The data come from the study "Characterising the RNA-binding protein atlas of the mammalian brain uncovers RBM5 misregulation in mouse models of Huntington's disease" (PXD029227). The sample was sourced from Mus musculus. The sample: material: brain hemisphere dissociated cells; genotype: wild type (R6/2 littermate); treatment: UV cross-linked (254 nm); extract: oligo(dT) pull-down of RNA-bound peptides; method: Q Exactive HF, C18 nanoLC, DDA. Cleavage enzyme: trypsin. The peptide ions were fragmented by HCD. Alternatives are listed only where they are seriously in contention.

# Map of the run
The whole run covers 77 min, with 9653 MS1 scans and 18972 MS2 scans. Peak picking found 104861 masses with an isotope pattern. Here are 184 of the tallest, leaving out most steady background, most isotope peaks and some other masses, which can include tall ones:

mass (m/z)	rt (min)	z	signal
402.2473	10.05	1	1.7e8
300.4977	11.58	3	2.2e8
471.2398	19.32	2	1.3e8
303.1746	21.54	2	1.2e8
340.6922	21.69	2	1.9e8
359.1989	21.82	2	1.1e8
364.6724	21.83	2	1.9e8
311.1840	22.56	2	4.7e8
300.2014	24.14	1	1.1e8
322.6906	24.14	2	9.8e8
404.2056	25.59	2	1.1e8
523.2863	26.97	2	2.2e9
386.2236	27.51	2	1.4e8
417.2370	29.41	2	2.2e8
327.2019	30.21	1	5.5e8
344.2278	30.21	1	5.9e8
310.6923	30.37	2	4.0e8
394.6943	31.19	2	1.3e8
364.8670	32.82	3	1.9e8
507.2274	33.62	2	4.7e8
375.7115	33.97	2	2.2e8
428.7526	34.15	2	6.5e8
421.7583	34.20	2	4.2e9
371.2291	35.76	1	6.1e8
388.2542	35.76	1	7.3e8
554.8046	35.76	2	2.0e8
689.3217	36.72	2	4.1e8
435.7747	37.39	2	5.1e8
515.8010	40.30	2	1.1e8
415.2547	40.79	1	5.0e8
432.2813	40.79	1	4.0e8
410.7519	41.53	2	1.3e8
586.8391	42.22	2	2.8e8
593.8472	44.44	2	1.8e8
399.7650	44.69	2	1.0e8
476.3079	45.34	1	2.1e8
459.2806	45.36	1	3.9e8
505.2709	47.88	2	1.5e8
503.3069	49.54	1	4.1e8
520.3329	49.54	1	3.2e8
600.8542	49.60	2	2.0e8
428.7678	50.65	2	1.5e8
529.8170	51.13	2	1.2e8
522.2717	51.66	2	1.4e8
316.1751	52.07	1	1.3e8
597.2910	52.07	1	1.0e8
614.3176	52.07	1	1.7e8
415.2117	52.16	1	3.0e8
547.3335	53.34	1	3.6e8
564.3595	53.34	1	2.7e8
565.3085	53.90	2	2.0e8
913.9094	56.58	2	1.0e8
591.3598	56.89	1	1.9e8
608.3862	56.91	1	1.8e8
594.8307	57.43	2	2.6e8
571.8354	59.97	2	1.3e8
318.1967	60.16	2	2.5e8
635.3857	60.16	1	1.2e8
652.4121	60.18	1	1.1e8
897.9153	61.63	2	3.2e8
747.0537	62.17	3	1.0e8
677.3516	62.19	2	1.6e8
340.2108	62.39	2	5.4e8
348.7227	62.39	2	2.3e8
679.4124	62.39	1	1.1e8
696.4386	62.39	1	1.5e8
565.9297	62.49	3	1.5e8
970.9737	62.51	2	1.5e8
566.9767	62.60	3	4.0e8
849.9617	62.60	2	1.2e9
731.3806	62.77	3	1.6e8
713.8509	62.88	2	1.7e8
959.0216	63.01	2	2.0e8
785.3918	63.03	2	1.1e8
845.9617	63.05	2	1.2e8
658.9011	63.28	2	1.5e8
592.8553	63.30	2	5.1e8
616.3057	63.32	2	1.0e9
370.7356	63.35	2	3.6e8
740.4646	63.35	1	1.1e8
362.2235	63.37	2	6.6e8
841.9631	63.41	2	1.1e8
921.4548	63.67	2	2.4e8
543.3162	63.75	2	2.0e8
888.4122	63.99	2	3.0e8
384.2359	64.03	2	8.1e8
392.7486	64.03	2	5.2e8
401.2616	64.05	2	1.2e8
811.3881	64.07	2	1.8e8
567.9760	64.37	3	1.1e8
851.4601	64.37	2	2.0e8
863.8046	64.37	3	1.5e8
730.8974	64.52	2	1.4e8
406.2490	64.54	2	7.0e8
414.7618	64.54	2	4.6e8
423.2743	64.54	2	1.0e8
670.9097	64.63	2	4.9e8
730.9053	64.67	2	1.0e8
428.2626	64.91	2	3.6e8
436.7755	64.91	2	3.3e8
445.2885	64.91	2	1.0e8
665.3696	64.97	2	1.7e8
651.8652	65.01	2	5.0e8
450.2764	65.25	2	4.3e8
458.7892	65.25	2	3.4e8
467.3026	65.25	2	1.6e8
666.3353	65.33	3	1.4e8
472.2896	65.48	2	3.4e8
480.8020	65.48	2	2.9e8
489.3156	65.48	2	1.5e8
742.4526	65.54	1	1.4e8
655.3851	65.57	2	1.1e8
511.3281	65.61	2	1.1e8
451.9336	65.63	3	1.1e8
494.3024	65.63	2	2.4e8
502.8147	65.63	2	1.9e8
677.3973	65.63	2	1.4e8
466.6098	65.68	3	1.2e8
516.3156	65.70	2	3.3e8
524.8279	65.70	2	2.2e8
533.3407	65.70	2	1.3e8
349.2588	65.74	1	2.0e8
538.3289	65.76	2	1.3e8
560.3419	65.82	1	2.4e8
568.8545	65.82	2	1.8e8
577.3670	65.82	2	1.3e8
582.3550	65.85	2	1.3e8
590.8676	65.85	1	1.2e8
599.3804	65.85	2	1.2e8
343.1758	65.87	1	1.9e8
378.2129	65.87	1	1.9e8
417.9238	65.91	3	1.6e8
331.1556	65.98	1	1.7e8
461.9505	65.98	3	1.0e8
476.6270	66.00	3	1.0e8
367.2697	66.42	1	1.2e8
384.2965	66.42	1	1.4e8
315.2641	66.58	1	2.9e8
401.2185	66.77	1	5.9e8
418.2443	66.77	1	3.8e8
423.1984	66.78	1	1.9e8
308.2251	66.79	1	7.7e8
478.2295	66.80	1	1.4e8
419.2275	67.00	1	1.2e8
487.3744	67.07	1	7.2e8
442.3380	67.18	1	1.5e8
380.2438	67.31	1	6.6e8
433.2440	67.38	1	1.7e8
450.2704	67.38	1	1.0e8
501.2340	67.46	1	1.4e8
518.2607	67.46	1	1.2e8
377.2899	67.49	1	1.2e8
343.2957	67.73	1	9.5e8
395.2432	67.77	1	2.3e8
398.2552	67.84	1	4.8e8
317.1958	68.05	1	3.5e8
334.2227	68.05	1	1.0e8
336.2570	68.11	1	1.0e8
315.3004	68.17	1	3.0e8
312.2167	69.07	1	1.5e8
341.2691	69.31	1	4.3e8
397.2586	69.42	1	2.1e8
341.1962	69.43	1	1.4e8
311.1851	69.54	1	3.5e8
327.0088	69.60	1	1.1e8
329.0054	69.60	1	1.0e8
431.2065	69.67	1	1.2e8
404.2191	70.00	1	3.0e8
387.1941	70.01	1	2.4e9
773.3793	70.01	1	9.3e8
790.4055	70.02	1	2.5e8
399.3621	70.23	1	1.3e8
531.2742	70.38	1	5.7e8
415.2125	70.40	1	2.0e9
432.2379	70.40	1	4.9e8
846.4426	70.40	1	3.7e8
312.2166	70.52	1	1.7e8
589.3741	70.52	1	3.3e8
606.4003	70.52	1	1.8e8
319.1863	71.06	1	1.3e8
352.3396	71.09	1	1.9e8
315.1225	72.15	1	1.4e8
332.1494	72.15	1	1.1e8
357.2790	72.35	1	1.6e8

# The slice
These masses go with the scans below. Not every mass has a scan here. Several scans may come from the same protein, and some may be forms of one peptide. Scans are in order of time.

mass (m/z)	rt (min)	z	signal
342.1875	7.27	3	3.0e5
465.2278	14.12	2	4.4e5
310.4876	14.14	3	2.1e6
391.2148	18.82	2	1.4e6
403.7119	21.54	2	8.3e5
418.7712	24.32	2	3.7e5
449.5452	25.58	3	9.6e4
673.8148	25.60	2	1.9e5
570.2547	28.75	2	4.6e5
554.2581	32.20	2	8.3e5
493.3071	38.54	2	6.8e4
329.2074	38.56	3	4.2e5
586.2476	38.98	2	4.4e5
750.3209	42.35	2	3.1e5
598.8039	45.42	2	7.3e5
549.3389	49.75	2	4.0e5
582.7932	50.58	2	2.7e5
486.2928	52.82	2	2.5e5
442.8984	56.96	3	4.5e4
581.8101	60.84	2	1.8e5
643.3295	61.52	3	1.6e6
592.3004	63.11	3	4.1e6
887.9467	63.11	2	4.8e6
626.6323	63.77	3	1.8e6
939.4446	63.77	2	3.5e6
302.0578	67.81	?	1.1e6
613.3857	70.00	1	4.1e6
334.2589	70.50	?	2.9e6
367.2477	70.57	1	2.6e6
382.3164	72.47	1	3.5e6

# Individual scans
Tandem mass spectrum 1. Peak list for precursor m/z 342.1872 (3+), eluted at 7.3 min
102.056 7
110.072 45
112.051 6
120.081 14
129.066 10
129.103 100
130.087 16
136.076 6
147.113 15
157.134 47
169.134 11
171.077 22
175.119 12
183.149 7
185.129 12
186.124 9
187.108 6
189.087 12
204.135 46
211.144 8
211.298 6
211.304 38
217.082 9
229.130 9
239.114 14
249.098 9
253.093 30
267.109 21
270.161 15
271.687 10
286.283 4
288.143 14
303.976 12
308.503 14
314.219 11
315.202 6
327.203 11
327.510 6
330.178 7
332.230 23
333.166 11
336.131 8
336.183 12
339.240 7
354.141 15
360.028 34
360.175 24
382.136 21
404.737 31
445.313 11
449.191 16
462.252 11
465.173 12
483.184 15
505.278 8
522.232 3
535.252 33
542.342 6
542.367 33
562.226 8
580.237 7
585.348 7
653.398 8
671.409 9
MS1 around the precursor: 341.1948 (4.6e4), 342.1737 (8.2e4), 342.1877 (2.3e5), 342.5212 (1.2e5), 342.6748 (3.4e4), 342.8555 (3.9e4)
What each peak is:
m/z 147.113: y1
m/z 204.135: y2
m/z 332.230: y3
m/z 445.313: y4
m/z 542.367: y5
m/z 271.687: y5 2+
m/z 671.409: y6
m/z 404.737: y7 2+
m/z 270.161: y7 3+
m/z 462.252: y8 2+
m/z 308.503: y8 3+
m/z 217.082: b2
m/z 354.141: b3
m/z 483.184: b4
m/z 580.237: b5
m/z 129.103: y1-H2O
m/z 130.087: y1-NH3
m/z 186.124: y2-H2O
m/z 187.108: y2-NH3
m/z 314.219: y3-H2O
m/z 315.202: y3-NH3
m/z 653.398: y6-H2O
m/z 327.203: y6-H2O 2+
m/z 336.131: b3-H2O
m/z 465.173: b4-H2O
m/z 562.226: b5-H2O
m/z 189.087: a2
m/z 336.183: parent-H2O 3+
m/z 339.240: internal PLK
m/z 382.136: internal DHE
m/z 102.056: imm. E
m/z 110.072: imm. H
First choice: TDHEPLKGK
Conf.: 0.99
Protein: Cytoplasmic polyadenylation element-binding protein 3 (Cpeb3, Q7TN99)

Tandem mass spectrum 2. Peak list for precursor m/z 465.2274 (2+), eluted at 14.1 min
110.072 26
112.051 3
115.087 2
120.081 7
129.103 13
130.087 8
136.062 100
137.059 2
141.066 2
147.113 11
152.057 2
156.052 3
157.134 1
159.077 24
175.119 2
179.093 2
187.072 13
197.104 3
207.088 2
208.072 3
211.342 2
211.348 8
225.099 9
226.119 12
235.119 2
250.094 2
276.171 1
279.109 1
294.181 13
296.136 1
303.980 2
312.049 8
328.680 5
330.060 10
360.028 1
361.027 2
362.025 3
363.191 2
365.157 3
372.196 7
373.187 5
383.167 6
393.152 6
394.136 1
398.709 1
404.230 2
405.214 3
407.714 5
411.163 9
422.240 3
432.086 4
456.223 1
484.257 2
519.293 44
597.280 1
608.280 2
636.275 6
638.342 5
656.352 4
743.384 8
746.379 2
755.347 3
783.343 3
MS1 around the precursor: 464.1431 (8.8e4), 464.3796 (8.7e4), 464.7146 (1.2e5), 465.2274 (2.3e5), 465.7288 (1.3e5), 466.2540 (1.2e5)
What each peak is:
m/z 147.113: y1
m/z 294.181: y2
m/z 422.240: y3
m/z 519.293: y4
m/z 656.352: y5
m/z 328.680: y5 2+
m/z 743.384: y6
m/z 372.196: y6 2+
m/z 407.714: y7 2+
m/z 187.072: b2
m/z 411.163: b4
m/z 636.275: b6
m/z 783.343: b7
m/z 129.103: y1-H2O
m/z 130.087: y1-NH3
m/z 276.171: y2-H2O
m/z 404.230: y3-H2O
m/z 405.214: y3-NH3
m/z 363.191: y6-H2O 2+
m/z 398.709: y7-H2O 2+
m/z 393.152: b4-H2O
m/z 383.167: b7-H2O 2+
m/z 159.077: a2
m/z 608.280: a6
m/z 755.347: a7
m/z 456.223: parent-H2O 2+
m/z 197.104: internal SH-CO
m/z 207.088: internal SH-H2O
m/z 225.099: internal SH
m/z 226.119: internal PQ
m/z 235.119: internal HP
m/z 296.136: internal ASH
m/z 373.187: internal PQF
m/z 110.072: imm. H
m/z 120.081: imm. F
First choice: DASHPQFK
Conf.: 0.99
Protein: Isochorismatase domain-containing protein 2A (Isoc2a, P85094)

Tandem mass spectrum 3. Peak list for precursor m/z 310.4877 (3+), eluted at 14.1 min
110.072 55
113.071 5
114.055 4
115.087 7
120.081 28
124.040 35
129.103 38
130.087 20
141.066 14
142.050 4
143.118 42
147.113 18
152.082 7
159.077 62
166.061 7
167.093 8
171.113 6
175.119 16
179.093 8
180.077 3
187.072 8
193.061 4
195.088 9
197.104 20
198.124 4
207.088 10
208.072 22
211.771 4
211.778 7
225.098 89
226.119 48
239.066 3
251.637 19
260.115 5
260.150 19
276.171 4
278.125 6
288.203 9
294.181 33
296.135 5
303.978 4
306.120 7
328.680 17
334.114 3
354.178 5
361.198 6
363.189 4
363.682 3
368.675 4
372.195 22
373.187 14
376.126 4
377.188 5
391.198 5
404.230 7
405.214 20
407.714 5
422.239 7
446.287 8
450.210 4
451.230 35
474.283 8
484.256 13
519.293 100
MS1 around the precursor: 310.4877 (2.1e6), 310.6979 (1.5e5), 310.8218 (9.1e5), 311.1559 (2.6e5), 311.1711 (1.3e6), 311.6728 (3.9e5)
The same neutral mass as scan 2, at another charge and at about the same time. Shared peaks include scan 2's b2, y1, y2, y3, y4, y5 2+, y6 2+ and y7 2+.
What each peak is:
m/z 147.113: y1
m/z 294.181: y2
m/z 422.239: y3
m/z 519.293: y4
m/z 260.150: y4 2+
m/z 328.680: y5 2+
m/z 372.195: y6 2+
m/z 407.714: y7 2+
m/z 187.072: b2
m/z 129.103: y1-H2O
m/z 130.087: y1-NH3
m/z 276.171: y2-H2O
m/z 404.230: y3-H2O
m/z 405.214: y3-NH3
m/z 251.637: y4-NH3 2+
m/z 363.189: y6-H2O 2+
m/z 363.682: y6-NH3 2+
m/z 159.077: a2
m/z 197.104: internal SH-CO
m/z 198.124: internal PQ-CO
m/z 207.088: internal SH-H2O
m/z 225.098: internal SH
m/z 226.119: internal PQ
m/z 278.125: internal ASH-H2O
m/z 296.135: internal ASH
m/z 373.187: internal PQF
m/z 450.210: internal SHPQ
m/z 110.072: imm. H
m/z 120.081: imm. F
First choice: DASHPQFK
Conf.: 0.99
Protein: Isochorismatase domain-containing protein 2A (Isoc2a, P85094)

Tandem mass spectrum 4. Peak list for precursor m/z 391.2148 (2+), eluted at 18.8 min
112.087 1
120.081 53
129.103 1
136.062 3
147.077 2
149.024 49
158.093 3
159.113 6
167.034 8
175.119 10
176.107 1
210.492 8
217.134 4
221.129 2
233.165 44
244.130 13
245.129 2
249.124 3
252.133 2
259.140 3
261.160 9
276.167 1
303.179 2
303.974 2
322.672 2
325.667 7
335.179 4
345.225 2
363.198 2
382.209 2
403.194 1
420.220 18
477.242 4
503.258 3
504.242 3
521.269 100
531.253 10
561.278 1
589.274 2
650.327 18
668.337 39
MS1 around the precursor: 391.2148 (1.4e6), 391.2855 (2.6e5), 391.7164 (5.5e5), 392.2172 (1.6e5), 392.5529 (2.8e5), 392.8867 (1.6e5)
What each peak is:
m/z 175.119: y1
m/z 276.167: y2
m/z 363.198: y3
m/z 420.220: y4
m/z 521.269: y5
m/z 668.337: y6
m/z 261.160: b2
m/z 158.093: y1-NH3
m/z 259.140: y2-NH3
m/z 403.194: y4-NH3
m/z 503.258: y5-H2O
m/z 504.242: y5-NH3
m/z 252.133: y5-H2O 2+
m/z 650.327: y6-H2O
m/z 325.667: y6-H2O 2+
m/z 233.165: a2
m/z 382.209: parent-H2O 2+
m/z 221.129: internal FT-CO
m/z 249.124: internal FT
m/z 112.087: imm. R-NH3
m/z 120.081: imm. F
First choice: IFTGSTR
Conf.: 0.99
Protein: Brefeldin A-inhibited guanine nucleotide-exchange protein 1 (Arfgef1, G3X9K3) (or a close relative)

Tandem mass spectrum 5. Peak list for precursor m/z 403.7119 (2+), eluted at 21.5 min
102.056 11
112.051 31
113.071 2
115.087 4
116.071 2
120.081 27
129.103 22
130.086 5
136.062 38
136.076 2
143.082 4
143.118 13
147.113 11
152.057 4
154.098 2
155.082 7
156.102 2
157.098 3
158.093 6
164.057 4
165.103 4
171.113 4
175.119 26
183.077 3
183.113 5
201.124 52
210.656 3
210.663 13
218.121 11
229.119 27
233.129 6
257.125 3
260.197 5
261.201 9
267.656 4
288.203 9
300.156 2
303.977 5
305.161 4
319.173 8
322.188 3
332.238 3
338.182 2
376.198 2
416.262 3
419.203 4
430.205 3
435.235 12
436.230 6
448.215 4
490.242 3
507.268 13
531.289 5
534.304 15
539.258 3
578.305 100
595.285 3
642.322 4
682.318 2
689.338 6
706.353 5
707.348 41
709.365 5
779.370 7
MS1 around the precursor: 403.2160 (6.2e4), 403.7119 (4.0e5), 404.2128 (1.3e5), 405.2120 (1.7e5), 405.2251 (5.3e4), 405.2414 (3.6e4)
What each peak is:
m/z 175.119: y1
m/z 322.188: y2
m/z 436.230: y3
m/z 507.268: y4
m/z 578.305: y5
m/z 707.348: y6
m/z 229.119: b2
m/z 300.156: b3
m/z 158.093: y1-NH3
m/z 305.161: y2-NH3
m/z 419.203: y3-NH3
m/z 490.242: y4-NH3
m/z 689.338: y6-H2O
m/z 201.124: a2
m/z 115.087: internal AA-CO
m/z 143.082: internal AA
m/z 257.125: internal AAN
m/z 102.056: imm. E
m/z 120.081: imm. F
First choice: VEAANFR
Conf.: 0.99
Protein: Glutathione hydrolase 7 (Ggt7, Q99JP7)

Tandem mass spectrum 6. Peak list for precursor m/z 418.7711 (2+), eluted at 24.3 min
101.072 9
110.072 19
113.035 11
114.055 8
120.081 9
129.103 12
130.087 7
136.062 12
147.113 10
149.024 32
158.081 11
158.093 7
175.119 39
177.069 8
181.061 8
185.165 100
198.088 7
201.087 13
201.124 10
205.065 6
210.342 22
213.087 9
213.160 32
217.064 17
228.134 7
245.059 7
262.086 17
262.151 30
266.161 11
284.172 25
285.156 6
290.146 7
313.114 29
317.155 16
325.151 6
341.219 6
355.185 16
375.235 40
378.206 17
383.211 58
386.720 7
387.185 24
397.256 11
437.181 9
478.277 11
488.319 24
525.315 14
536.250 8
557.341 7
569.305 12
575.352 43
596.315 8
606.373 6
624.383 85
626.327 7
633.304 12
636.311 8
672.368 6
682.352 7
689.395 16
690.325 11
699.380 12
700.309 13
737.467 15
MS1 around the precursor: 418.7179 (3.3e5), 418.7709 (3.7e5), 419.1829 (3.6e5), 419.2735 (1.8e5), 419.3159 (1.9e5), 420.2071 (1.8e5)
What each peak is:
m/z 147.113: y1
m/z 284.172: y2
m/z 397.256: y3
m/z 525.315: y4
m/z 624.383: y5
m/z 737.467: y6
m/z 213.160: b2
m/z 129.103: y1-H2O
m/z 130.087: y1-NH3
m/z 266.161: y2-H2O
m/z 185.165: a2
m/z 341.219: internal IVQ
m/z 478.277: internal VQLH
m/z 101.072: imm. Q
m/z 110.072: imm. H
First choice: VIVQLHK
Conf.: 0.95
Protein: Protein zer-1 homolog (Zer1, Q80ZJ6)

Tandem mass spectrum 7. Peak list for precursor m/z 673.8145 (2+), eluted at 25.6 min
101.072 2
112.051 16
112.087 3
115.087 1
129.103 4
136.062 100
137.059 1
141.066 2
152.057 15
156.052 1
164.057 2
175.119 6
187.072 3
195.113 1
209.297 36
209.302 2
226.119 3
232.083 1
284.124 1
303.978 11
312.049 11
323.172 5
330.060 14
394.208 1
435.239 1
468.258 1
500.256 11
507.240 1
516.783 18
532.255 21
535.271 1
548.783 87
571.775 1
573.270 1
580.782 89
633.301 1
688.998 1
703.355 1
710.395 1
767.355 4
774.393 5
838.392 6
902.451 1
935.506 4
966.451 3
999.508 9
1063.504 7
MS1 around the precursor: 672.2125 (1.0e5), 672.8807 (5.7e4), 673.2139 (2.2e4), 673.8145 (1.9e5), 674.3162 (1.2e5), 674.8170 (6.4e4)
What each peak is:
m/z 175.119: y1
m/z 435.239: y3
m/z 767.355: y6
m/z 838.392: y7
m/z 966.451: y8
m/z 1063.504: y9
m/z 532.255: y9 2+
m/z 580.782: y10 2+
m/z 187.072: b2
m/z 284.124: b3
m/z 703.355: y6-CH4SO
m/z 774.393: y7-CH4SO
m/z 902.451: y8-CH4SO
m/z 999.508: y9-CH4SO
m/z 500.256: y9-CH4SO 2+
m/z 548.783: y10-CH4SO 2+
m/z 323.172: internal PPQ
m/z 394.208: internal PPQA
m/z 101.072: imm. Q
m/z 112.087: imm. R-NH3
First choice: ADPPQAM[+15.9949]NALM[+15.9949]R
Conf.: 0.99
Protein: Interleukin enhancer-binding factor 3 (Ilf3, Q9Z1X4)

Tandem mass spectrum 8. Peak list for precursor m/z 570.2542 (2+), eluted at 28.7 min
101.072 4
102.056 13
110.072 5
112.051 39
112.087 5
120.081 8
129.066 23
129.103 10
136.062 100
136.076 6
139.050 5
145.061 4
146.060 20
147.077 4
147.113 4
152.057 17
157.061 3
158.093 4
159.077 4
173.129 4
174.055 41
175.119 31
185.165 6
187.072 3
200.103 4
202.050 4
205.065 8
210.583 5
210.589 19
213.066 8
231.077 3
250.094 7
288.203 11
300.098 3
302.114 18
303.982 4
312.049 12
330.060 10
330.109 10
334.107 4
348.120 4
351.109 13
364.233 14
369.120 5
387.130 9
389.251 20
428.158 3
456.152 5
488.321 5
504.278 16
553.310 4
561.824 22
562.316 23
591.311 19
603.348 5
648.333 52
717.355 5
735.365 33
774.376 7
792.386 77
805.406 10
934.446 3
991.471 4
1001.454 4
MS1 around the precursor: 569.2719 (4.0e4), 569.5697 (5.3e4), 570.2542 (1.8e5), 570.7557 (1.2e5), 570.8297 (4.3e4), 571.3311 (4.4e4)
What each peak is:
m/z 175.119: y1
m/z 288.203: y2
m/z 389.251: y3
m/z 504.278: y4
m/z 591.311: y5
m/z 648.333: y6
m/z 735.365: y7
m/z 792.386: y8
m/z 348.120: b2
m/z 158.093: y1-NH3
m/z 717.355: y7-H2O
m/z 774.376: y8-H2O
m/z 330.109: b2-H2O
m/z 387.130: b3-H2O
m/z 102.056: a1
m/z 112.087: imm. R-NH3
First choice: EW[+31.9898]GSGSDTLR
Conf.: 0.90
Protein: Sarcoplasmic/endoplasmic reticulum calcium ATPase 2 (Atp2a2, O55143)

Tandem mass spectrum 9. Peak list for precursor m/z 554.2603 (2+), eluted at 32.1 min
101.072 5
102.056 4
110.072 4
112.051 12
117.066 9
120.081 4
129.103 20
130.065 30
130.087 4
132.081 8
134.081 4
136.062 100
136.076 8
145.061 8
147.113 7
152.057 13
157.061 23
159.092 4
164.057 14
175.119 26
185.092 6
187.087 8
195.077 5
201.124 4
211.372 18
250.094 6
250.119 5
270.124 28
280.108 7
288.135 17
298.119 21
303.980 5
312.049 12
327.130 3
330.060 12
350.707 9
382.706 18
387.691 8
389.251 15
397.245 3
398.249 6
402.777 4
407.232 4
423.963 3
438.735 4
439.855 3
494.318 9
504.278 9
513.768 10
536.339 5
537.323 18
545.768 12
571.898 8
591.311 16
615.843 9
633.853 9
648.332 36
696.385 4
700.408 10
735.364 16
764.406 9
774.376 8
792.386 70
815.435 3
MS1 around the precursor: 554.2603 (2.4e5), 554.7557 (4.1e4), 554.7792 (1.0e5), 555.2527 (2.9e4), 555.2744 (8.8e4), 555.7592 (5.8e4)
Relative to scan 8, this peptide measures about 31.99 Da lighter. Shared peaks include scan 8's y1, y3, y4, y5, y6, y7 and y8.
What each peak is:
m/z 175.119: y1
m/z 389.251: y3
m/z 504.278: y4
m/z 591.311: y5
m/z 648.332: y6
m/z 735.364: y7
m/z 792.386: y8
m/z 774.376: y8-H2O
m/z 387.691: y8-H2O 2+
m/z 298.119: b2-H2O
m/z 102.056: a1
m/z 288.135: a2
m/z 159.092: imm. W
First choice: EWGSGSDTLR
Conf.: 0.99
Protein: Sarcoplasmic/endoplasmic reticulum calcium ATPase 2 (Atp2a2, O55143)

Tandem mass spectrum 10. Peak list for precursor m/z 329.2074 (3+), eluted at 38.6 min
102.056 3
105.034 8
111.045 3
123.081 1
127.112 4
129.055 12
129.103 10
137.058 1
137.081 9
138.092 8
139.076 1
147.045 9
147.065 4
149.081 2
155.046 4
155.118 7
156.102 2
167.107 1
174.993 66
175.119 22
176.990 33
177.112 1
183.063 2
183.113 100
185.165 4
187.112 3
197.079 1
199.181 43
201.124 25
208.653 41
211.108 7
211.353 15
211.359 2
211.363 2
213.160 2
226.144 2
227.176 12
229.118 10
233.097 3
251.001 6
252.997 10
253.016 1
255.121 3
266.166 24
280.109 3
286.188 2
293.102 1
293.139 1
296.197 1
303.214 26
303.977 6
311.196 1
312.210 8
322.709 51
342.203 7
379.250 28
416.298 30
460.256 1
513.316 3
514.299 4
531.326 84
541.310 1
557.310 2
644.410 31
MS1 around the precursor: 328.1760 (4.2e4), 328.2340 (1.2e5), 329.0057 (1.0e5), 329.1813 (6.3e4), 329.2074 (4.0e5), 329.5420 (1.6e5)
What each peak is:
m/z 175.119: y1
m/z 303.214: y2
m/z 416.298: y3
m/z 208.653: y3 2+
m/z 531.326: y4
m/z 266.166: y4 2+
m/z 644.410: y5
m/z 322.709: y5 2+
m/z 379.250: y6 2+
m/z 229.118: b2
m/z 342.203: b3
m/z 286.188: y2-NH3
m/z 513.316: y4-H2O
m/z 514.299: y4-NH3
m/z 211.108: b2-H2O
m/z 102.056: a1
m/z 201.124: a2
m/z 185.165: internal VL-CO
m/z 199.181: internal LL-CO
m/z 213.160: internal VL
m/z 227.176: internal LL
First choice: EVLLDIKR
Conf.: 0.99
Protein: Protein kinase C and casein kinase substrate in neurons protein 1 (Pacsin1, Q61644)

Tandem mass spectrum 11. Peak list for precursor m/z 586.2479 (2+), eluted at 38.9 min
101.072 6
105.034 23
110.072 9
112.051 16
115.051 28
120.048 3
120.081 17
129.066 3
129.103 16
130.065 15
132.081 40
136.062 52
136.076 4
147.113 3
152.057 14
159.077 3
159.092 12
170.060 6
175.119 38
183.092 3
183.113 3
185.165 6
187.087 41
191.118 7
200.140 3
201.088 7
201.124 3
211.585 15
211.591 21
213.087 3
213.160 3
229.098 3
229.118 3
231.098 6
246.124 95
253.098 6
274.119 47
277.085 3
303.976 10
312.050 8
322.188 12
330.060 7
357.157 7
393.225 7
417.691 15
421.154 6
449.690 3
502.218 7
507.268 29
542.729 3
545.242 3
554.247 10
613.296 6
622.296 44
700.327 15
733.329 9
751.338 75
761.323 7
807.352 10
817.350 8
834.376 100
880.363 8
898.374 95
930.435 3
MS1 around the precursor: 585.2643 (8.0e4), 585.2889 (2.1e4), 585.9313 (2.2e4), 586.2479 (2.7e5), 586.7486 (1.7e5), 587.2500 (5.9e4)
What each peak is:
m/z 175.119: y1
m/z 322.188: y2
m/z 393.225: y3
m/z 507.268: y4
m/z 622.296: y5
m/z 751.338: y6
m/z 898.374: y7
m/z 449.690: y7 2+
m/z 542.729: y8 2+
m/z 274.119: b2
m/z 421.154: b3
m/z 733.329: y6-H2O
m/z 834.376: y7-CH4SO
m/z 880.363: y7-H2O
m/z 417.691: y7-CH4SO 2+
m/z 357.157: b3-CH4SO
m/z 246.124: a2
m/z 554.247: parent-CH4SO 2+
m/z 277.085: internal M[+15.9949]E
m/z 120.081: imm. F
m/z 159.092: imm. W
First choice: SWM[+15.9949]EDNAFR
Conf.: 0.99
Protein: Cytoplasmic polyadenylation element-binding protein 3 (Cpeb3, Q7TN99)

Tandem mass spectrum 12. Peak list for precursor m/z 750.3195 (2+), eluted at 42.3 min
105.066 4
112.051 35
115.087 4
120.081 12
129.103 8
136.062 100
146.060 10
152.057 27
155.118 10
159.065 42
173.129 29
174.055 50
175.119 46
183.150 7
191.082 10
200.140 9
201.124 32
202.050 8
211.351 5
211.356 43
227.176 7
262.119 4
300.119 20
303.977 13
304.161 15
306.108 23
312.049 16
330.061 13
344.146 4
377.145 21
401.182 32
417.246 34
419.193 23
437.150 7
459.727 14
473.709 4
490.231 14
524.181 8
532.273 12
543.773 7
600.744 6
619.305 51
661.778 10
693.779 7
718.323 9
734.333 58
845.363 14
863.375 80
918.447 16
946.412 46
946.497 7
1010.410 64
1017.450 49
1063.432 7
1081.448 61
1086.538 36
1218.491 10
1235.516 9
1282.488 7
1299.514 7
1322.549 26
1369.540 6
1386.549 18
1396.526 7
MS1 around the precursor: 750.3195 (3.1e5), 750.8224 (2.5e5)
What each peak is:
m/z 175.119: y1
m/z 304.161: y2
m/z 417.246: y3
m/z 532.273: y4
m/z 619.305: y5
m/z 734.333: y6
m/z 863.375: y7
m/z 1010.410: y8
m/z 1081.448: y9
m/z 1299.514: y10
m/z 1386.549: y11
m/z 693.779: y11 2+
m/z 201.124: b2
m/z 419.193: b3
m/z 490.231: b4
m/z 845.363: y7-H2O
m/z 946.412: y8-CH4SO
m/z 1017.450: y9-CH4SO
m/z 1063.432: y9-H2O
m/z 1235.516: y10-CH4SO
m/z 1282.488: y10-NH3
m/z 1322.549: y11-CH4SO
m/z 661.778: y11-CH4SO 2+
m/z 401.182: b3-H2O
m/z 173.129: a2
m/z 718.323: parent-CH4SO 2+
m/z 306.108: internal SW[+31.9898]
m/z 377.145: internal SW[+31.9898]A
m/z 437.150: internal W[+31.9898]AM[+15.9949]
m/z 524.181: internal SW[+31.9898]AM[+15.9949]
First choice: ISW[+31.9898]AM[+15.9949]EDSDLER
Conf.: 0.90
Protein: Phytanoyl-CoA hydroxylase-interacting protein (Phyhip, Q8K0S0)

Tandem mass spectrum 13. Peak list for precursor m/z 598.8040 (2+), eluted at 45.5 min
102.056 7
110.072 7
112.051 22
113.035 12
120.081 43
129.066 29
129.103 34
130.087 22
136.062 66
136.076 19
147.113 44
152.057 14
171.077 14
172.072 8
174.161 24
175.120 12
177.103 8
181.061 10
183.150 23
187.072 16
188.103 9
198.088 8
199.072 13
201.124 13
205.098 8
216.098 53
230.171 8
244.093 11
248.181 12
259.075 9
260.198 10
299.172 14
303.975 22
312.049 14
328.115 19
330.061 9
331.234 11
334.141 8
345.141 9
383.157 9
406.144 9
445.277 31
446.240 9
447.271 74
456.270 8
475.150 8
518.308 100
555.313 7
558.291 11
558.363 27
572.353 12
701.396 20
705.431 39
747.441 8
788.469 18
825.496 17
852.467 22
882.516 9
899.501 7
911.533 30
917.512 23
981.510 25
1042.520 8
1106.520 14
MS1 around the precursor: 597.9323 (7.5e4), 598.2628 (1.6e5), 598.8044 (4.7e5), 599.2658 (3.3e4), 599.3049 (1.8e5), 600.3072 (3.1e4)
What each peak is:
m/z 147.113: y1
m/z 260.198: y2
m/z 331.234: y3
m/z 445.277: y4
m/z 558.363: y5
m/z 705.431: y6
m/z 852.467: y7
m/z 981.510: y8
m/z 216.098: b2
m/z 345.141: b3
m/z 129.103: y1-H2O
m/z 130.087: y1-NH3
m/z 788.469: y7-CH4SO
m/z 917.512: y8-CH4SO
m/z 198.088: b2-H2O
m/z 199.072: b2-NH3
m/z 328.115: b3-NH3
m/z 475.150: b4-NH3
m/z 188.103: a2
m/z 299.172: internal INA
m/z 446.240: internal FINA
m/z 102.056: imm. E
m/z 120.081: imm. F
First choice: TNEM[+15.9949]FINAIK
Conf.: 0.99
Protein: Brefeldin A-inhibited guanine nucleotide-exchange protein 1 (Arfgef1, G3X9K3)

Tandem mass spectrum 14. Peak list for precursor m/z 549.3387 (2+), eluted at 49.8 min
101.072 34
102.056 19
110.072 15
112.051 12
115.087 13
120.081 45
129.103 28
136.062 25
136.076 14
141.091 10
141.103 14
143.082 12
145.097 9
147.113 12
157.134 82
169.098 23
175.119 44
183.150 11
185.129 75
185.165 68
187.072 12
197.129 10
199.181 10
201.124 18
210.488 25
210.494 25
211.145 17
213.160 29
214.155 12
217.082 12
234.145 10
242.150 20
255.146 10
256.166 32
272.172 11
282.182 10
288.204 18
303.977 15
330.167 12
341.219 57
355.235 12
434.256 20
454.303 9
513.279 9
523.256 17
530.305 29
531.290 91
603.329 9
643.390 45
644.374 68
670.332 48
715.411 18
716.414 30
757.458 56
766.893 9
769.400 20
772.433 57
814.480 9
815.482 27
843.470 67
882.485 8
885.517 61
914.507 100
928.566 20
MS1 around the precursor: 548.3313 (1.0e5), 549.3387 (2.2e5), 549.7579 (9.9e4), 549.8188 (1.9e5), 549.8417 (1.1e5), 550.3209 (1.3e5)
What each peak is:
m/z 175.119: y1
m/z 272.172: y2
m/z 531.290: y5
m/z 644.374: y6
m/z 757.458: y7
m/z 885.517: y8
m/z 213.160: b2
m/z 341.219: b3
m/z 454.303: b4
m/z 255.146: y2-NH3
m/z 513.279: y5-H2O
m/z 434.256: y8-H2O 2+
m/z 185.165: a2
m/z 355.235: internal IQL
m/z 101.072: imm. Q
First choice: VIQLLGTTPR
Conf.: 0.99
Protein: Focadhesin (Focad, A2AKG8)
Probably co-isolated: ALAAELNQLR/2 at m/z 549.82, with b2 185.129, b3 256.166, y2 288.204, y4 530.305, y5 643.390, y6 772.433, y7 843.470, y8 914.507

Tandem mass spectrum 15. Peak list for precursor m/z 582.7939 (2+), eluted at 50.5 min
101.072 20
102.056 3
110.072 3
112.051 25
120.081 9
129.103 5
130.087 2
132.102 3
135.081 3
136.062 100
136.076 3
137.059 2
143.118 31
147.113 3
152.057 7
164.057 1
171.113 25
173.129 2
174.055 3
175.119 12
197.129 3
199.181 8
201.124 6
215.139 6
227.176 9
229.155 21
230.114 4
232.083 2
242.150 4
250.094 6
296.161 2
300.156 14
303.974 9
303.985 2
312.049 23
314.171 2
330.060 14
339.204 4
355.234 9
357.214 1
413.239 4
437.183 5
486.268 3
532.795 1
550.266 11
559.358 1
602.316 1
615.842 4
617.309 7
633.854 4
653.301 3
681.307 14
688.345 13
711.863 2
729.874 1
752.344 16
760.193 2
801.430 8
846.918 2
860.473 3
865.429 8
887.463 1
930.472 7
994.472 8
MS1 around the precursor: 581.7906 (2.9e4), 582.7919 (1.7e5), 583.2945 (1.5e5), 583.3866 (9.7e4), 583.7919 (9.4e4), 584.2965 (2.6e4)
What each peak is:
m/z 175.119: y1
m/z 437.183: y3
m/z 550.266: y4
m/z 681.307: y5
m/z 752.344: y6
m/z 865.429: y7
m/z 994.472: y8
m/z 171.113: b2
m/z 300.156: b3
m/z 413.239: b4
m/z 486.268: y4-CH4SO
m/z 617.309: y5-CH4SO
m/z 688.345: y6-CH4SO
m/z 801.430: y7-CH4SO
m/z 930.472: y8-CH4SO
m/z 143.118: a2
m/z 296.161: internal ELA-H2O
m/z 314.171: internal ELA
m/z 102.056: imm. E
First choice: AVELAMIM[+15.9949]DR
Conf.: 0.99
Protein: Cytoplasmic polyadenylation element-binding protein 3 (Cpeb3, Q7TN99) (or a close relative)

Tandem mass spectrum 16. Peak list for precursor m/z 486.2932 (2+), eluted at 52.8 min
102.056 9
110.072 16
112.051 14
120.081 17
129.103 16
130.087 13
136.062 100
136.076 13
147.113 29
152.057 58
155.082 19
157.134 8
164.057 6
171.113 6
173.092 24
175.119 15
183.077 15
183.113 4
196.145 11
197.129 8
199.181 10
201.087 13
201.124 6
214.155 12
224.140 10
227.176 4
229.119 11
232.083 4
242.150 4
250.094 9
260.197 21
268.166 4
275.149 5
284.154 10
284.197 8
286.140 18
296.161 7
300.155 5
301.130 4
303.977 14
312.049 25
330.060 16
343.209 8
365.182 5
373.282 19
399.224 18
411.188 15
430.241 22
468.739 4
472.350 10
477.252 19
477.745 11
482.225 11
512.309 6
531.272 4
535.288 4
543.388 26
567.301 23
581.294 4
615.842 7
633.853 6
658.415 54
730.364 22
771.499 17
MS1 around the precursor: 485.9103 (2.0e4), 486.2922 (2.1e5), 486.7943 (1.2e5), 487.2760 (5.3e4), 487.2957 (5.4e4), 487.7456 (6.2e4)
What each peak is:
m/z 147.113: y1
m/z 260.197: y2
m/z 373.282: y3
m/z 472.350: y4
m/z 543.388: y5
m/z 658.415: y6
m/z 771.499: y7
m/z 201.087: b2
m/z 129.103: y1-H2O
m/z 130.087: y1-NH3
m/z 183.077: b2-H2O
m/z 296.161: b3-H2O
m/z 411.188: b4-H2O
m/z 482.225: b5-H2O
m/z 581.294: b6-H2O
m/z 102.056: a1
m/z 173.092: a2
m/z 284.197: internal AVL
m/z 286.140: internal DAV
m/z 300.155: internal ALD
m/z 399.224: internal LDAV
First choice: EALDAVLIK
Conf.: 0.99
Protein: Phosphorylase b kinase regulatory subunit alpha, skeletal muscle isoform (Phka1, P18826)

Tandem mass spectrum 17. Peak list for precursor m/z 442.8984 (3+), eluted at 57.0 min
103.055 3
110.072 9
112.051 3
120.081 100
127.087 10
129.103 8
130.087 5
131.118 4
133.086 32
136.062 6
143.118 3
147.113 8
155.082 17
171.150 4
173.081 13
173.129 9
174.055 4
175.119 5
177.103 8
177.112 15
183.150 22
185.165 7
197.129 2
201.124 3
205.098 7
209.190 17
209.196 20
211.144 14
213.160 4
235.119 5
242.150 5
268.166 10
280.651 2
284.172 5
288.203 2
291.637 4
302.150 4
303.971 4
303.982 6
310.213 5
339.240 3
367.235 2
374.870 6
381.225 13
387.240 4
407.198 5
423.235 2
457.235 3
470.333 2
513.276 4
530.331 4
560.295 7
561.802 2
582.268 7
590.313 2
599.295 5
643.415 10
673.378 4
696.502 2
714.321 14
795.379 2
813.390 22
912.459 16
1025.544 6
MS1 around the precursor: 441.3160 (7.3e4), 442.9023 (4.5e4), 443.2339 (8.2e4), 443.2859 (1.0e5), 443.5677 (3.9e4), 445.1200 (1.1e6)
What each peak is:
m/z 147.113: y1
m/z 284.172: y2
m/z 381.225: y3
m/z 599.295: y4
m/z 714.321: y5
m/z 813.390: y6
m/z 407.198: y6 2+
m/z 912.459: y7
m/z 1025.544: y8
m/z 513.276: y8 2+
m/z 561.802: y9 2+
m/z 374.870: y9 3+
m/z 590.313: y10 2+
m/z 205.098: b2
m/z 302.150: b3
m/z 129.103: y1-H2O
m/z 130.087: y1-NH3
m/z 582.268: y4-NH3
m/z 291.637: y4-NH3 2+
m/z 795.379: y6-H2O
m/z 177.103: a2
m/z 127.087: internal GP-CO
m/z 155.082: internal GP
m/z 183.150: internal PL-CO
m/z 185.165: internal LV-CO
m/z 211.144: internal PL
m/z 213.160: internal LV
m/z 235.119: internal PH
m/z 268.166: internal GPL
m/z 310.213: internal PLV
m/z 367.235: internal GPLV
m/z 110.072: imm. H
m/z 120.081: imm. F
First choice: FGPLVVDW[+31.9898]PHK
Conf.: 0.90
Protein: Cytoplasmic polyadenylation element-binding protein 3 (Cpeb3, Q7TN99) (or a close relative)

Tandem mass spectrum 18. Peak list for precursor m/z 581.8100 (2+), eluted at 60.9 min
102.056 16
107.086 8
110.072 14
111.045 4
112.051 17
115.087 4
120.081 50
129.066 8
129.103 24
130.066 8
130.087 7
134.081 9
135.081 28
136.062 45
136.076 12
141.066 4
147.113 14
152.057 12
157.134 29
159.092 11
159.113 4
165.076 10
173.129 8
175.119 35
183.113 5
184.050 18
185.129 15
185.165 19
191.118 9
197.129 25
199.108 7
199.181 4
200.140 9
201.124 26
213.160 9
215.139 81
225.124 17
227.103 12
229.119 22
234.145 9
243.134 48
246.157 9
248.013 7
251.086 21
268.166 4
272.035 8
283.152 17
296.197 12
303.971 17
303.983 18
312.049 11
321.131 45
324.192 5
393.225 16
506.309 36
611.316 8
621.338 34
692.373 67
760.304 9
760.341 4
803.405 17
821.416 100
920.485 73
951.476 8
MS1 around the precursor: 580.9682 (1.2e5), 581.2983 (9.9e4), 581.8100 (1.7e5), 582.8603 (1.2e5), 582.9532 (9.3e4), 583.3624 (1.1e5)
What each peak is:
m/z 175.119: y1
m/z 246.157: y2
m/z 393.225: y3
m/z 506.309: y4
m/z 621.338: y5
m/z 692.373: y6
m/z 821.416: y7
m/z 920.485: y8
m/z 243.134: b2
m/z 803.405: y7-H2O
m/z 225.124: b2-H2O
m/z 324.192: b3-H2O
m/z 102.056: a1
m/z 215.139: a2
m/z 185.165: internal LV-CO
m/z 201.124: internal VE-CO
m/z 213.160: internal LV
m/z 229.119: internal VE
m/z 120.081: imm. F
First choice: ELVEADLFAR
Conf.: 0.99
Protein: E3 ubiquitin-protein ligase RNF14 (Rnf14, Q9JI90)

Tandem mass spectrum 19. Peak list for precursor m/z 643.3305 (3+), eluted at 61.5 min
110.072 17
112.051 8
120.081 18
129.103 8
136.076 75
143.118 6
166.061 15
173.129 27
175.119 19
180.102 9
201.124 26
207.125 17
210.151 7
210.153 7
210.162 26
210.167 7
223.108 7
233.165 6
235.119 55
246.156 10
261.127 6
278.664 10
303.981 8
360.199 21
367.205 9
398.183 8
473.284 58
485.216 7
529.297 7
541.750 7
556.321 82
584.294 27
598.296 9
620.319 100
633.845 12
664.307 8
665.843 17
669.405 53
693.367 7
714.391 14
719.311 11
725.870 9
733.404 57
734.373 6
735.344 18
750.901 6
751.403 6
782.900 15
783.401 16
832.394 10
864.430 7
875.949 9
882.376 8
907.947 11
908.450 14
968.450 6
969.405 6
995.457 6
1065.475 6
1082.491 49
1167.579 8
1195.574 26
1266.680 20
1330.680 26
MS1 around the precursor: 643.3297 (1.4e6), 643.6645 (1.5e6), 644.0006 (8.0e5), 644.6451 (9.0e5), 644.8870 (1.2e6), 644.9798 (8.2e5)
What each peak is:
m/z 175.119: y1
m/z 246.156: y2
m/z 360.199: y3
m/z 473.284: y4
m/z 620.319: y5
m/z 733.404: y6
m/z 367.205: y6 2+
m/z 1330.680: y12
m/z 665.843: y12 2+
m/z 734.373: y13 2+
m/z 782.900: y14 2+
m/z 864.430: y15 2+
m/z 907.947: y16 2+
m/z 201.124: b2
m/z 598.296: b5
m/z 968.450: b9
m/z 1082.491: b10
m/z 541.750: b10 2+
m/z 1195.574: b11
m/z 556.321: y5-CH4SO
m/z 669.405: y6-CH4SO
m/z 1266.680: y12-CH4SO
m/z 633.845: y12-CH4SO 2+
m/z 750.901: y14-CH4SO 2+
m/z 875.949: y16-CH4SO 2+
m/z 173.129: a2
m/z 1167.579: a11
m/z 207.125: internal PH-CO
m/z 235.119: internal PH
m/z 261.127: internal LM[+15.9949]
m/z 398.183: internal YPH
m/z 485.216: internal SYPH
m/z 110.072: imm. H
m/z 136.076: imm. Y
m/z 751.403: y14-CH4SO 2+ iso1
m/z 783.401: y14 2+ iso1
m/z 908.450: y16 2+ iso1
First choice: LSYPHPGTDNLLM[+15.9949]LNAR
Conf.: 0.99
Protein: a variant or close relative of Cytoplasmic polyadenylation element-binding protein 3 (Cpeb3, Q7TN99)

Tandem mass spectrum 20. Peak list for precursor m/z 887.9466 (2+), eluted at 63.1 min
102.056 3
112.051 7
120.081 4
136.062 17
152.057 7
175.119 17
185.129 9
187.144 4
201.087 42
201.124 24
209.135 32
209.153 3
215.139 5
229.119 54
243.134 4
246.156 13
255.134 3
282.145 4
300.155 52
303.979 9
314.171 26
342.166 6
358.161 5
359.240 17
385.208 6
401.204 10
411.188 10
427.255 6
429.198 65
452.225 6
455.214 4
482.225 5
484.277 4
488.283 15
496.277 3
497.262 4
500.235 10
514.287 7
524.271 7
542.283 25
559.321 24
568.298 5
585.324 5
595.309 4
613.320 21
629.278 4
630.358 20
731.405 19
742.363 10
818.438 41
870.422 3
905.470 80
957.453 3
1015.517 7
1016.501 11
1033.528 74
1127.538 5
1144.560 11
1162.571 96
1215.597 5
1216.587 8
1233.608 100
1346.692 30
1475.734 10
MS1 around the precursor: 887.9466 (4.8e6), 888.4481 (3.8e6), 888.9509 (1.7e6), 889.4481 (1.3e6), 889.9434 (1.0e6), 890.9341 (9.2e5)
What each peak is:
m/z 175.119: y1
m/z 246.156: y2
m/z 359.240: y3
m/z 488.283: y4
m/z 559.321: y5
m/z 630.358: y6
m/z 731.405: y7
m/z 818.438: y8
m/z 905.470: y9
m/z 1033.528: y10
m/z 1162.571: y11
m/z 1233.608: y12
m/z 1346.692: y13
m/z 1475.734: y14
m/z 229.119: b2
m/z 300.155: b3
m/z 429.198: b4
m/z 542.283: b5
m/z 613.320: b6
m/z 742.363: b7
m/z 870.422: b8
m/z 957.453: b9
m/z 1015.517: y10-H2O
m/z 1016.501: y10-NH3
m/z 1144.560: y11-H2O
m/z 1215.597: y12-H2O
m/z 282.145: b3-H2O
m/z 411.188: b4-H2O
m/z 524.271: b5-H2O
m/z 595.309: b6-H2O
m/z 201.124: a2
m/z 401.204: a4
m/z 514.287: a5
m/z 585.324: a6
m/z 185.129: internal LA
m/z 201.087: internal AE
m/z 215.139: internal EL-CO
m/z 243.134: internal EL
m/z 314.171: internal LAE
m/z 385.208: internal AELA
m/z 427.255: internal LAEL
m/z 102.056: imm. E
First choice: DLAELAEQSSTAAELAR
Conf.: 0.99
Protein: MAGUK p55 subfamily member 2 (Mpp2, Q9WV34)

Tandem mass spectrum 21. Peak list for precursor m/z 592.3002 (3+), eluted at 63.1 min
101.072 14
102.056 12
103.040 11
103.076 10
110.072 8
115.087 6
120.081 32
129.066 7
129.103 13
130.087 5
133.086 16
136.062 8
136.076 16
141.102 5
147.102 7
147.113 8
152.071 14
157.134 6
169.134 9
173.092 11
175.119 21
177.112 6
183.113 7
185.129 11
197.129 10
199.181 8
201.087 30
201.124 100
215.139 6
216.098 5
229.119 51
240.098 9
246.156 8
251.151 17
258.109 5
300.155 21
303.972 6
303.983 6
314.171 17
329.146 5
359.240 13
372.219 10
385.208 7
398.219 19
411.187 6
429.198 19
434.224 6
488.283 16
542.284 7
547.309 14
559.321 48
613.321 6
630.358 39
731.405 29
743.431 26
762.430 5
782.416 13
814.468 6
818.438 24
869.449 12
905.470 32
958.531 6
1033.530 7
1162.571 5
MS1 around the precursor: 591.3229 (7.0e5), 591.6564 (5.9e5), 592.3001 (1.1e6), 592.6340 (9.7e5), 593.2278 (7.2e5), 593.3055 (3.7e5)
Same neutral mass as scan 20, at another charge and at about the same time. Recurring here: that scan's y4, y5, y6, y7, y8, y9, y10 and y11.
What each peak is:
m/z 175.119: y1
m/z 246.156: y2
m/z 359.240: y3
m/z 488.283: y4
m/z 559.321: y5
m/z 630.358: y6
m/z 731.405: y7
m/z 818.438: y8
m/z 905.470: y9
m/z 1033.530: y10
m/z 1162.571: y11
m/z 229.119: b2
m/z 300.155: b3
m/z 429.198: b4
m/z 542.284: b5
m/z 613.321: b6
m/z 411.187: b4-H2O
m/z 201.124: a2
m/z 157.134: internal LA-CO
m/z 173.092: internal TA
m/z 185.129: internal LA
m/z 201.087: internal AE
m/z 216.098: internal QS
m/z 240.098: internal EQ-H2O
m/z 258.109: internal EQ
m/z 314.171: internal LAE
m/z 329.146: internal AEQ
m/z 385.208: internal AELA
m/z 101.072: imm. Q
m/z 102.056: imm. E
First choice: DLAELAEQSSTAAELAR
Conf.: 0.99
Protein: MAGUK p55 subfamily member 2 (Mpp2, Q9WV34)

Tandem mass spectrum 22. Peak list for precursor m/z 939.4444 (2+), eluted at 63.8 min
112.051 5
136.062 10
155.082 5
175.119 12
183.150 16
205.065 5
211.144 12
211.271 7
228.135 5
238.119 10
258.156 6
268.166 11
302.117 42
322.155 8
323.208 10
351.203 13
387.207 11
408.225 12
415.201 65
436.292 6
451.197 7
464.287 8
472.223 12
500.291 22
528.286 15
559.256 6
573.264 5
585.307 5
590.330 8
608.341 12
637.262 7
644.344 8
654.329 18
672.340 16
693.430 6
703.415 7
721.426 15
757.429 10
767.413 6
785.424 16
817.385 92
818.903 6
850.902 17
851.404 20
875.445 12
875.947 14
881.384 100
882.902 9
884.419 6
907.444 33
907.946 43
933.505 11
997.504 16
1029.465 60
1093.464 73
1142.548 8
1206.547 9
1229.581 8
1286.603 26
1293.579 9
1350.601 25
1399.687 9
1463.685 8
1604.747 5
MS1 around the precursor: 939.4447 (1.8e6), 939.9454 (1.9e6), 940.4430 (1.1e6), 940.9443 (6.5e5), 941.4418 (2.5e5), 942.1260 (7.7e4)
What each peak is:
m/z 175.119: y1
m/z 322.155: y2
m/z 451.197: y3
m/z 637.262: y5
m/z 881.384: y7
m/z 1093.464: y9
m/z 1206.547: y10
m/z 1293.579: y11
m/z 1350.601: y12
m/z 1463.685: y13
m/z 882.902: y16 2+
m/z 211.144: b2
m/z 268.166: b3
m/z 415.201: b4
m/z 528.286: b5
m/z 585.307: b6
m/z 672.340: b7
m/z 785.424: b8
m/z 997.504: b10
m/z 258.156: y2-CH4SO
m/z 573.264: y5-CH4SO
m/z 817.385: y7-CH4SO
m/z 1029.465: y9-CH4SO
m/z 1142.548: y10-CH4SO
m/z 1229.581: y11-CH4SO
m/z 1286.603: y12-CH4SO
m/z 1399.687: y13-CH4SO
m/z 850.902: y16-CH4SO 2+
m/z 351.203: b4-CH4SO
m/z 464.287: b5-CH4SO
m/z 608.341: b7-CH4SO
m/z 654.329: b7-H2O
m/z 721.426: b8-CH4SO
m/z 767.413: b8-H2O
m/z 933.505: b10-CH4SO
m/z 183.150: a2
m/z 387.207: a4
m/z 500.291: a5
m/z 644.344: a7
m/z 757.429: a8
m/z 907.444: parent-CH4SO 2+
m/z 155.082: internal PG
m/z 205.065: internal GM[+15.9949]
m/z 302.117: internal PGM[+15.9949]
m/z 472.223: internal PGM[+15.9949]IG
m/z 559.256: internal PGM[+15.9949]IGS
m/z 851.404: y16-CH4SO 2+ iso1
m/z 907.946: parent-CH4SO 2+ iso1
First choice: LPGM[+15.9949]IGSLPDPFGEEM[+15.9949]R
Conf.: 0.99
Protein: Acid ceramidase (Asah1, Q9WV54)

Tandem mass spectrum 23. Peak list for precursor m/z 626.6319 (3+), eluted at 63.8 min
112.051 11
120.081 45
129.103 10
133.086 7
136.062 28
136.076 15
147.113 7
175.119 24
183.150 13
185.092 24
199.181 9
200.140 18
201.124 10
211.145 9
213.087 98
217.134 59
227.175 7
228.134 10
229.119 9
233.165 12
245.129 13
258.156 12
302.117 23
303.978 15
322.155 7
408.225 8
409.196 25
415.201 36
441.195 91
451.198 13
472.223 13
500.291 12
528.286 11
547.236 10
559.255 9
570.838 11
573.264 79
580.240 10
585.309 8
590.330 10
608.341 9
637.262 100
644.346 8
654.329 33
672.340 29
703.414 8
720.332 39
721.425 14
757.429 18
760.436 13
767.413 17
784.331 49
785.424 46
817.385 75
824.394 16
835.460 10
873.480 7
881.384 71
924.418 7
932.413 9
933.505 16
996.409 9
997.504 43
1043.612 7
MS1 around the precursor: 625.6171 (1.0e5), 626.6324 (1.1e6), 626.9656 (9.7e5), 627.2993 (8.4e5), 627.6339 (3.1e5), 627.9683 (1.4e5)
The same neutral mass as scan 22, in a different charge state and at about the same time. Shared peaks include that scan's b7, b8, b10, y1, y2, y3, y5 and y7.
What each peak is:
m/z 175.119: y1
m/z 322.155: y2
m/z 451.198: y3
m/z 580.240: y4
m/z 637.262: y5
m/z 784.331: y6
m/z 881.384: y7
m/z 441.195: y7 2+
m/z 996.409: y8
m/z 547.236: y9 2+
m/z 211.145: b2
m/z 415.201: b4
m/z 528.286: b5
m/z 585.309: b6
m/z 672.340: b7
m/z 785.424: b8
m/z 997.504: b10
m/z 258.156: y2-CH4SO
m/z 573.264: y5-CH4SO
m/z 720.332: y6-CH4SO
m/z 817.385: y7-CH4SO
m/z 409.196: y7-CH4SO 2+
m/z 932.413: y8-CH4SO
m/z 608.341: b7-CH4SO
m/z 654.329: b7-H2O
m/z 721.425: b8-CH4SO
m/z 767.413: b8-H2O
m/z 933.505: b10-CH4SO
m/z 183.150: a2
m/z 500.291: a5
m/z 644.346: a7
m/z 757.429: a8
m/z 185.092: internal PD-CO
m/z 201.124: internal SL
m/z 213.087: internal PD
m/z 217.134: internal PF-CO
m/z 245.129: internal PF
m/z 302.117: internal PGM[+15.9949]
m/z 472.223: internal PGM[+15.9949]IG
m/z 559.255: internal PGM[+15.9949]IGS
m/z 120.081: imm. F
First choice: LPGM[+15.9949]IGSLPDPFGEEM[+15.9949]R
Conf.: 0.98
Protein: Acid ceramidase (Asah1, Q9WV54)

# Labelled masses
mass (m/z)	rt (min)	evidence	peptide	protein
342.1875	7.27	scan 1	TDHEPLKGK	Cpeb3
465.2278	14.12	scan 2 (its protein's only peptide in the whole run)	DASHPQFK	Isoc2a (rests on one peptide)
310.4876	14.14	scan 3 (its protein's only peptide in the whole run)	DASHPQFK	Isoc2a (rests on one peptide)
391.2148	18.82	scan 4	IFTGSTR	Arfgef1 (or a close relative)
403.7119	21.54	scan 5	VEAANFR	Ggt7
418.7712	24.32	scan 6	VIVQLHK	Zer1
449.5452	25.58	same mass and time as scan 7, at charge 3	ADPPQAM[+15.9949]NALM[+15.9949]R	Ilf3
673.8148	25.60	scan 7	ADPPQAM[+15.9949]NALM[+15.9949]R	Ilf3
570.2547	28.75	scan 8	EW[+31.9898]GSGSDTLR	Atp2a2
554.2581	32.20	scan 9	EWGSGSDTLR	Atp2a2
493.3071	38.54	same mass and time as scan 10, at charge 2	EVLLDIKR	Pacsin1
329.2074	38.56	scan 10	EVLLDIKR	Pacsin1
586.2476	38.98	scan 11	SWM[+15.9949]EDNAFR	Cpeb3
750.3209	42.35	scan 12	ISW[+31.9898]AM[+15.9949]EDSDLER	Phyhip
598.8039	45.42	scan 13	TNEM[+15.9949]FINAIK	Arfgef1
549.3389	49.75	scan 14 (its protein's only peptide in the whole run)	VIQLLGTTPR	Focad (rests on one peptide)
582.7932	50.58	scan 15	AVELAMIM[+15.9949]DR	Cpeb3 (or a close relative)
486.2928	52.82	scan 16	EALDAVLIK	Phka1
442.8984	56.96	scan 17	FGPLVVDW[+31.9898]PHK	Cpeb3 (or a close relative)
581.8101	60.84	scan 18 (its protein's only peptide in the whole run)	ELVEADLFAR	Rnf14 (rests on one peptide)
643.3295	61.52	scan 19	LSYPHPGTDNLLM[+15.9949]LNAR	a variant or close relative of Cpeb3
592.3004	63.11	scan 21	DLAELAEQSSTAAELAR	Mpp2
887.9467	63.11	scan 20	DLAELAEQSSTAAELAR	Mpp2
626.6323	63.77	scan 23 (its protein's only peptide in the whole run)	LPGM[+15.9949]IGSLPDPFGEEM[+15.9949]R	Asah1 (rests on one peptide)
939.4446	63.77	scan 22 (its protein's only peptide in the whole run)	LPGM[+15.9949]IGSLPDPFGEEM[+15.9949]R	Asah1 (rests on one peptide)
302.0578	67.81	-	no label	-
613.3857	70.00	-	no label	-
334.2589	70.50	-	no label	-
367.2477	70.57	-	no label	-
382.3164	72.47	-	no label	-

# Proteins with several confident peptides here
- Scans 1, 11, 15, 17 and 19: 5 peptides of Cytoplasmic polyadenylation element-binding protein 3 (Cpeb3, Q7TN99) or of its close relatives.
- Scans 4 and 13: 2 peptides of Brefeldin A-inhibited guanine nucleotide-exchange protein 1 (Arfgef1, G3X9K3). These scans cover residues 470-479 and 1125-1131 of its 1846 residues. 1 of the peptides could also come from a close relative.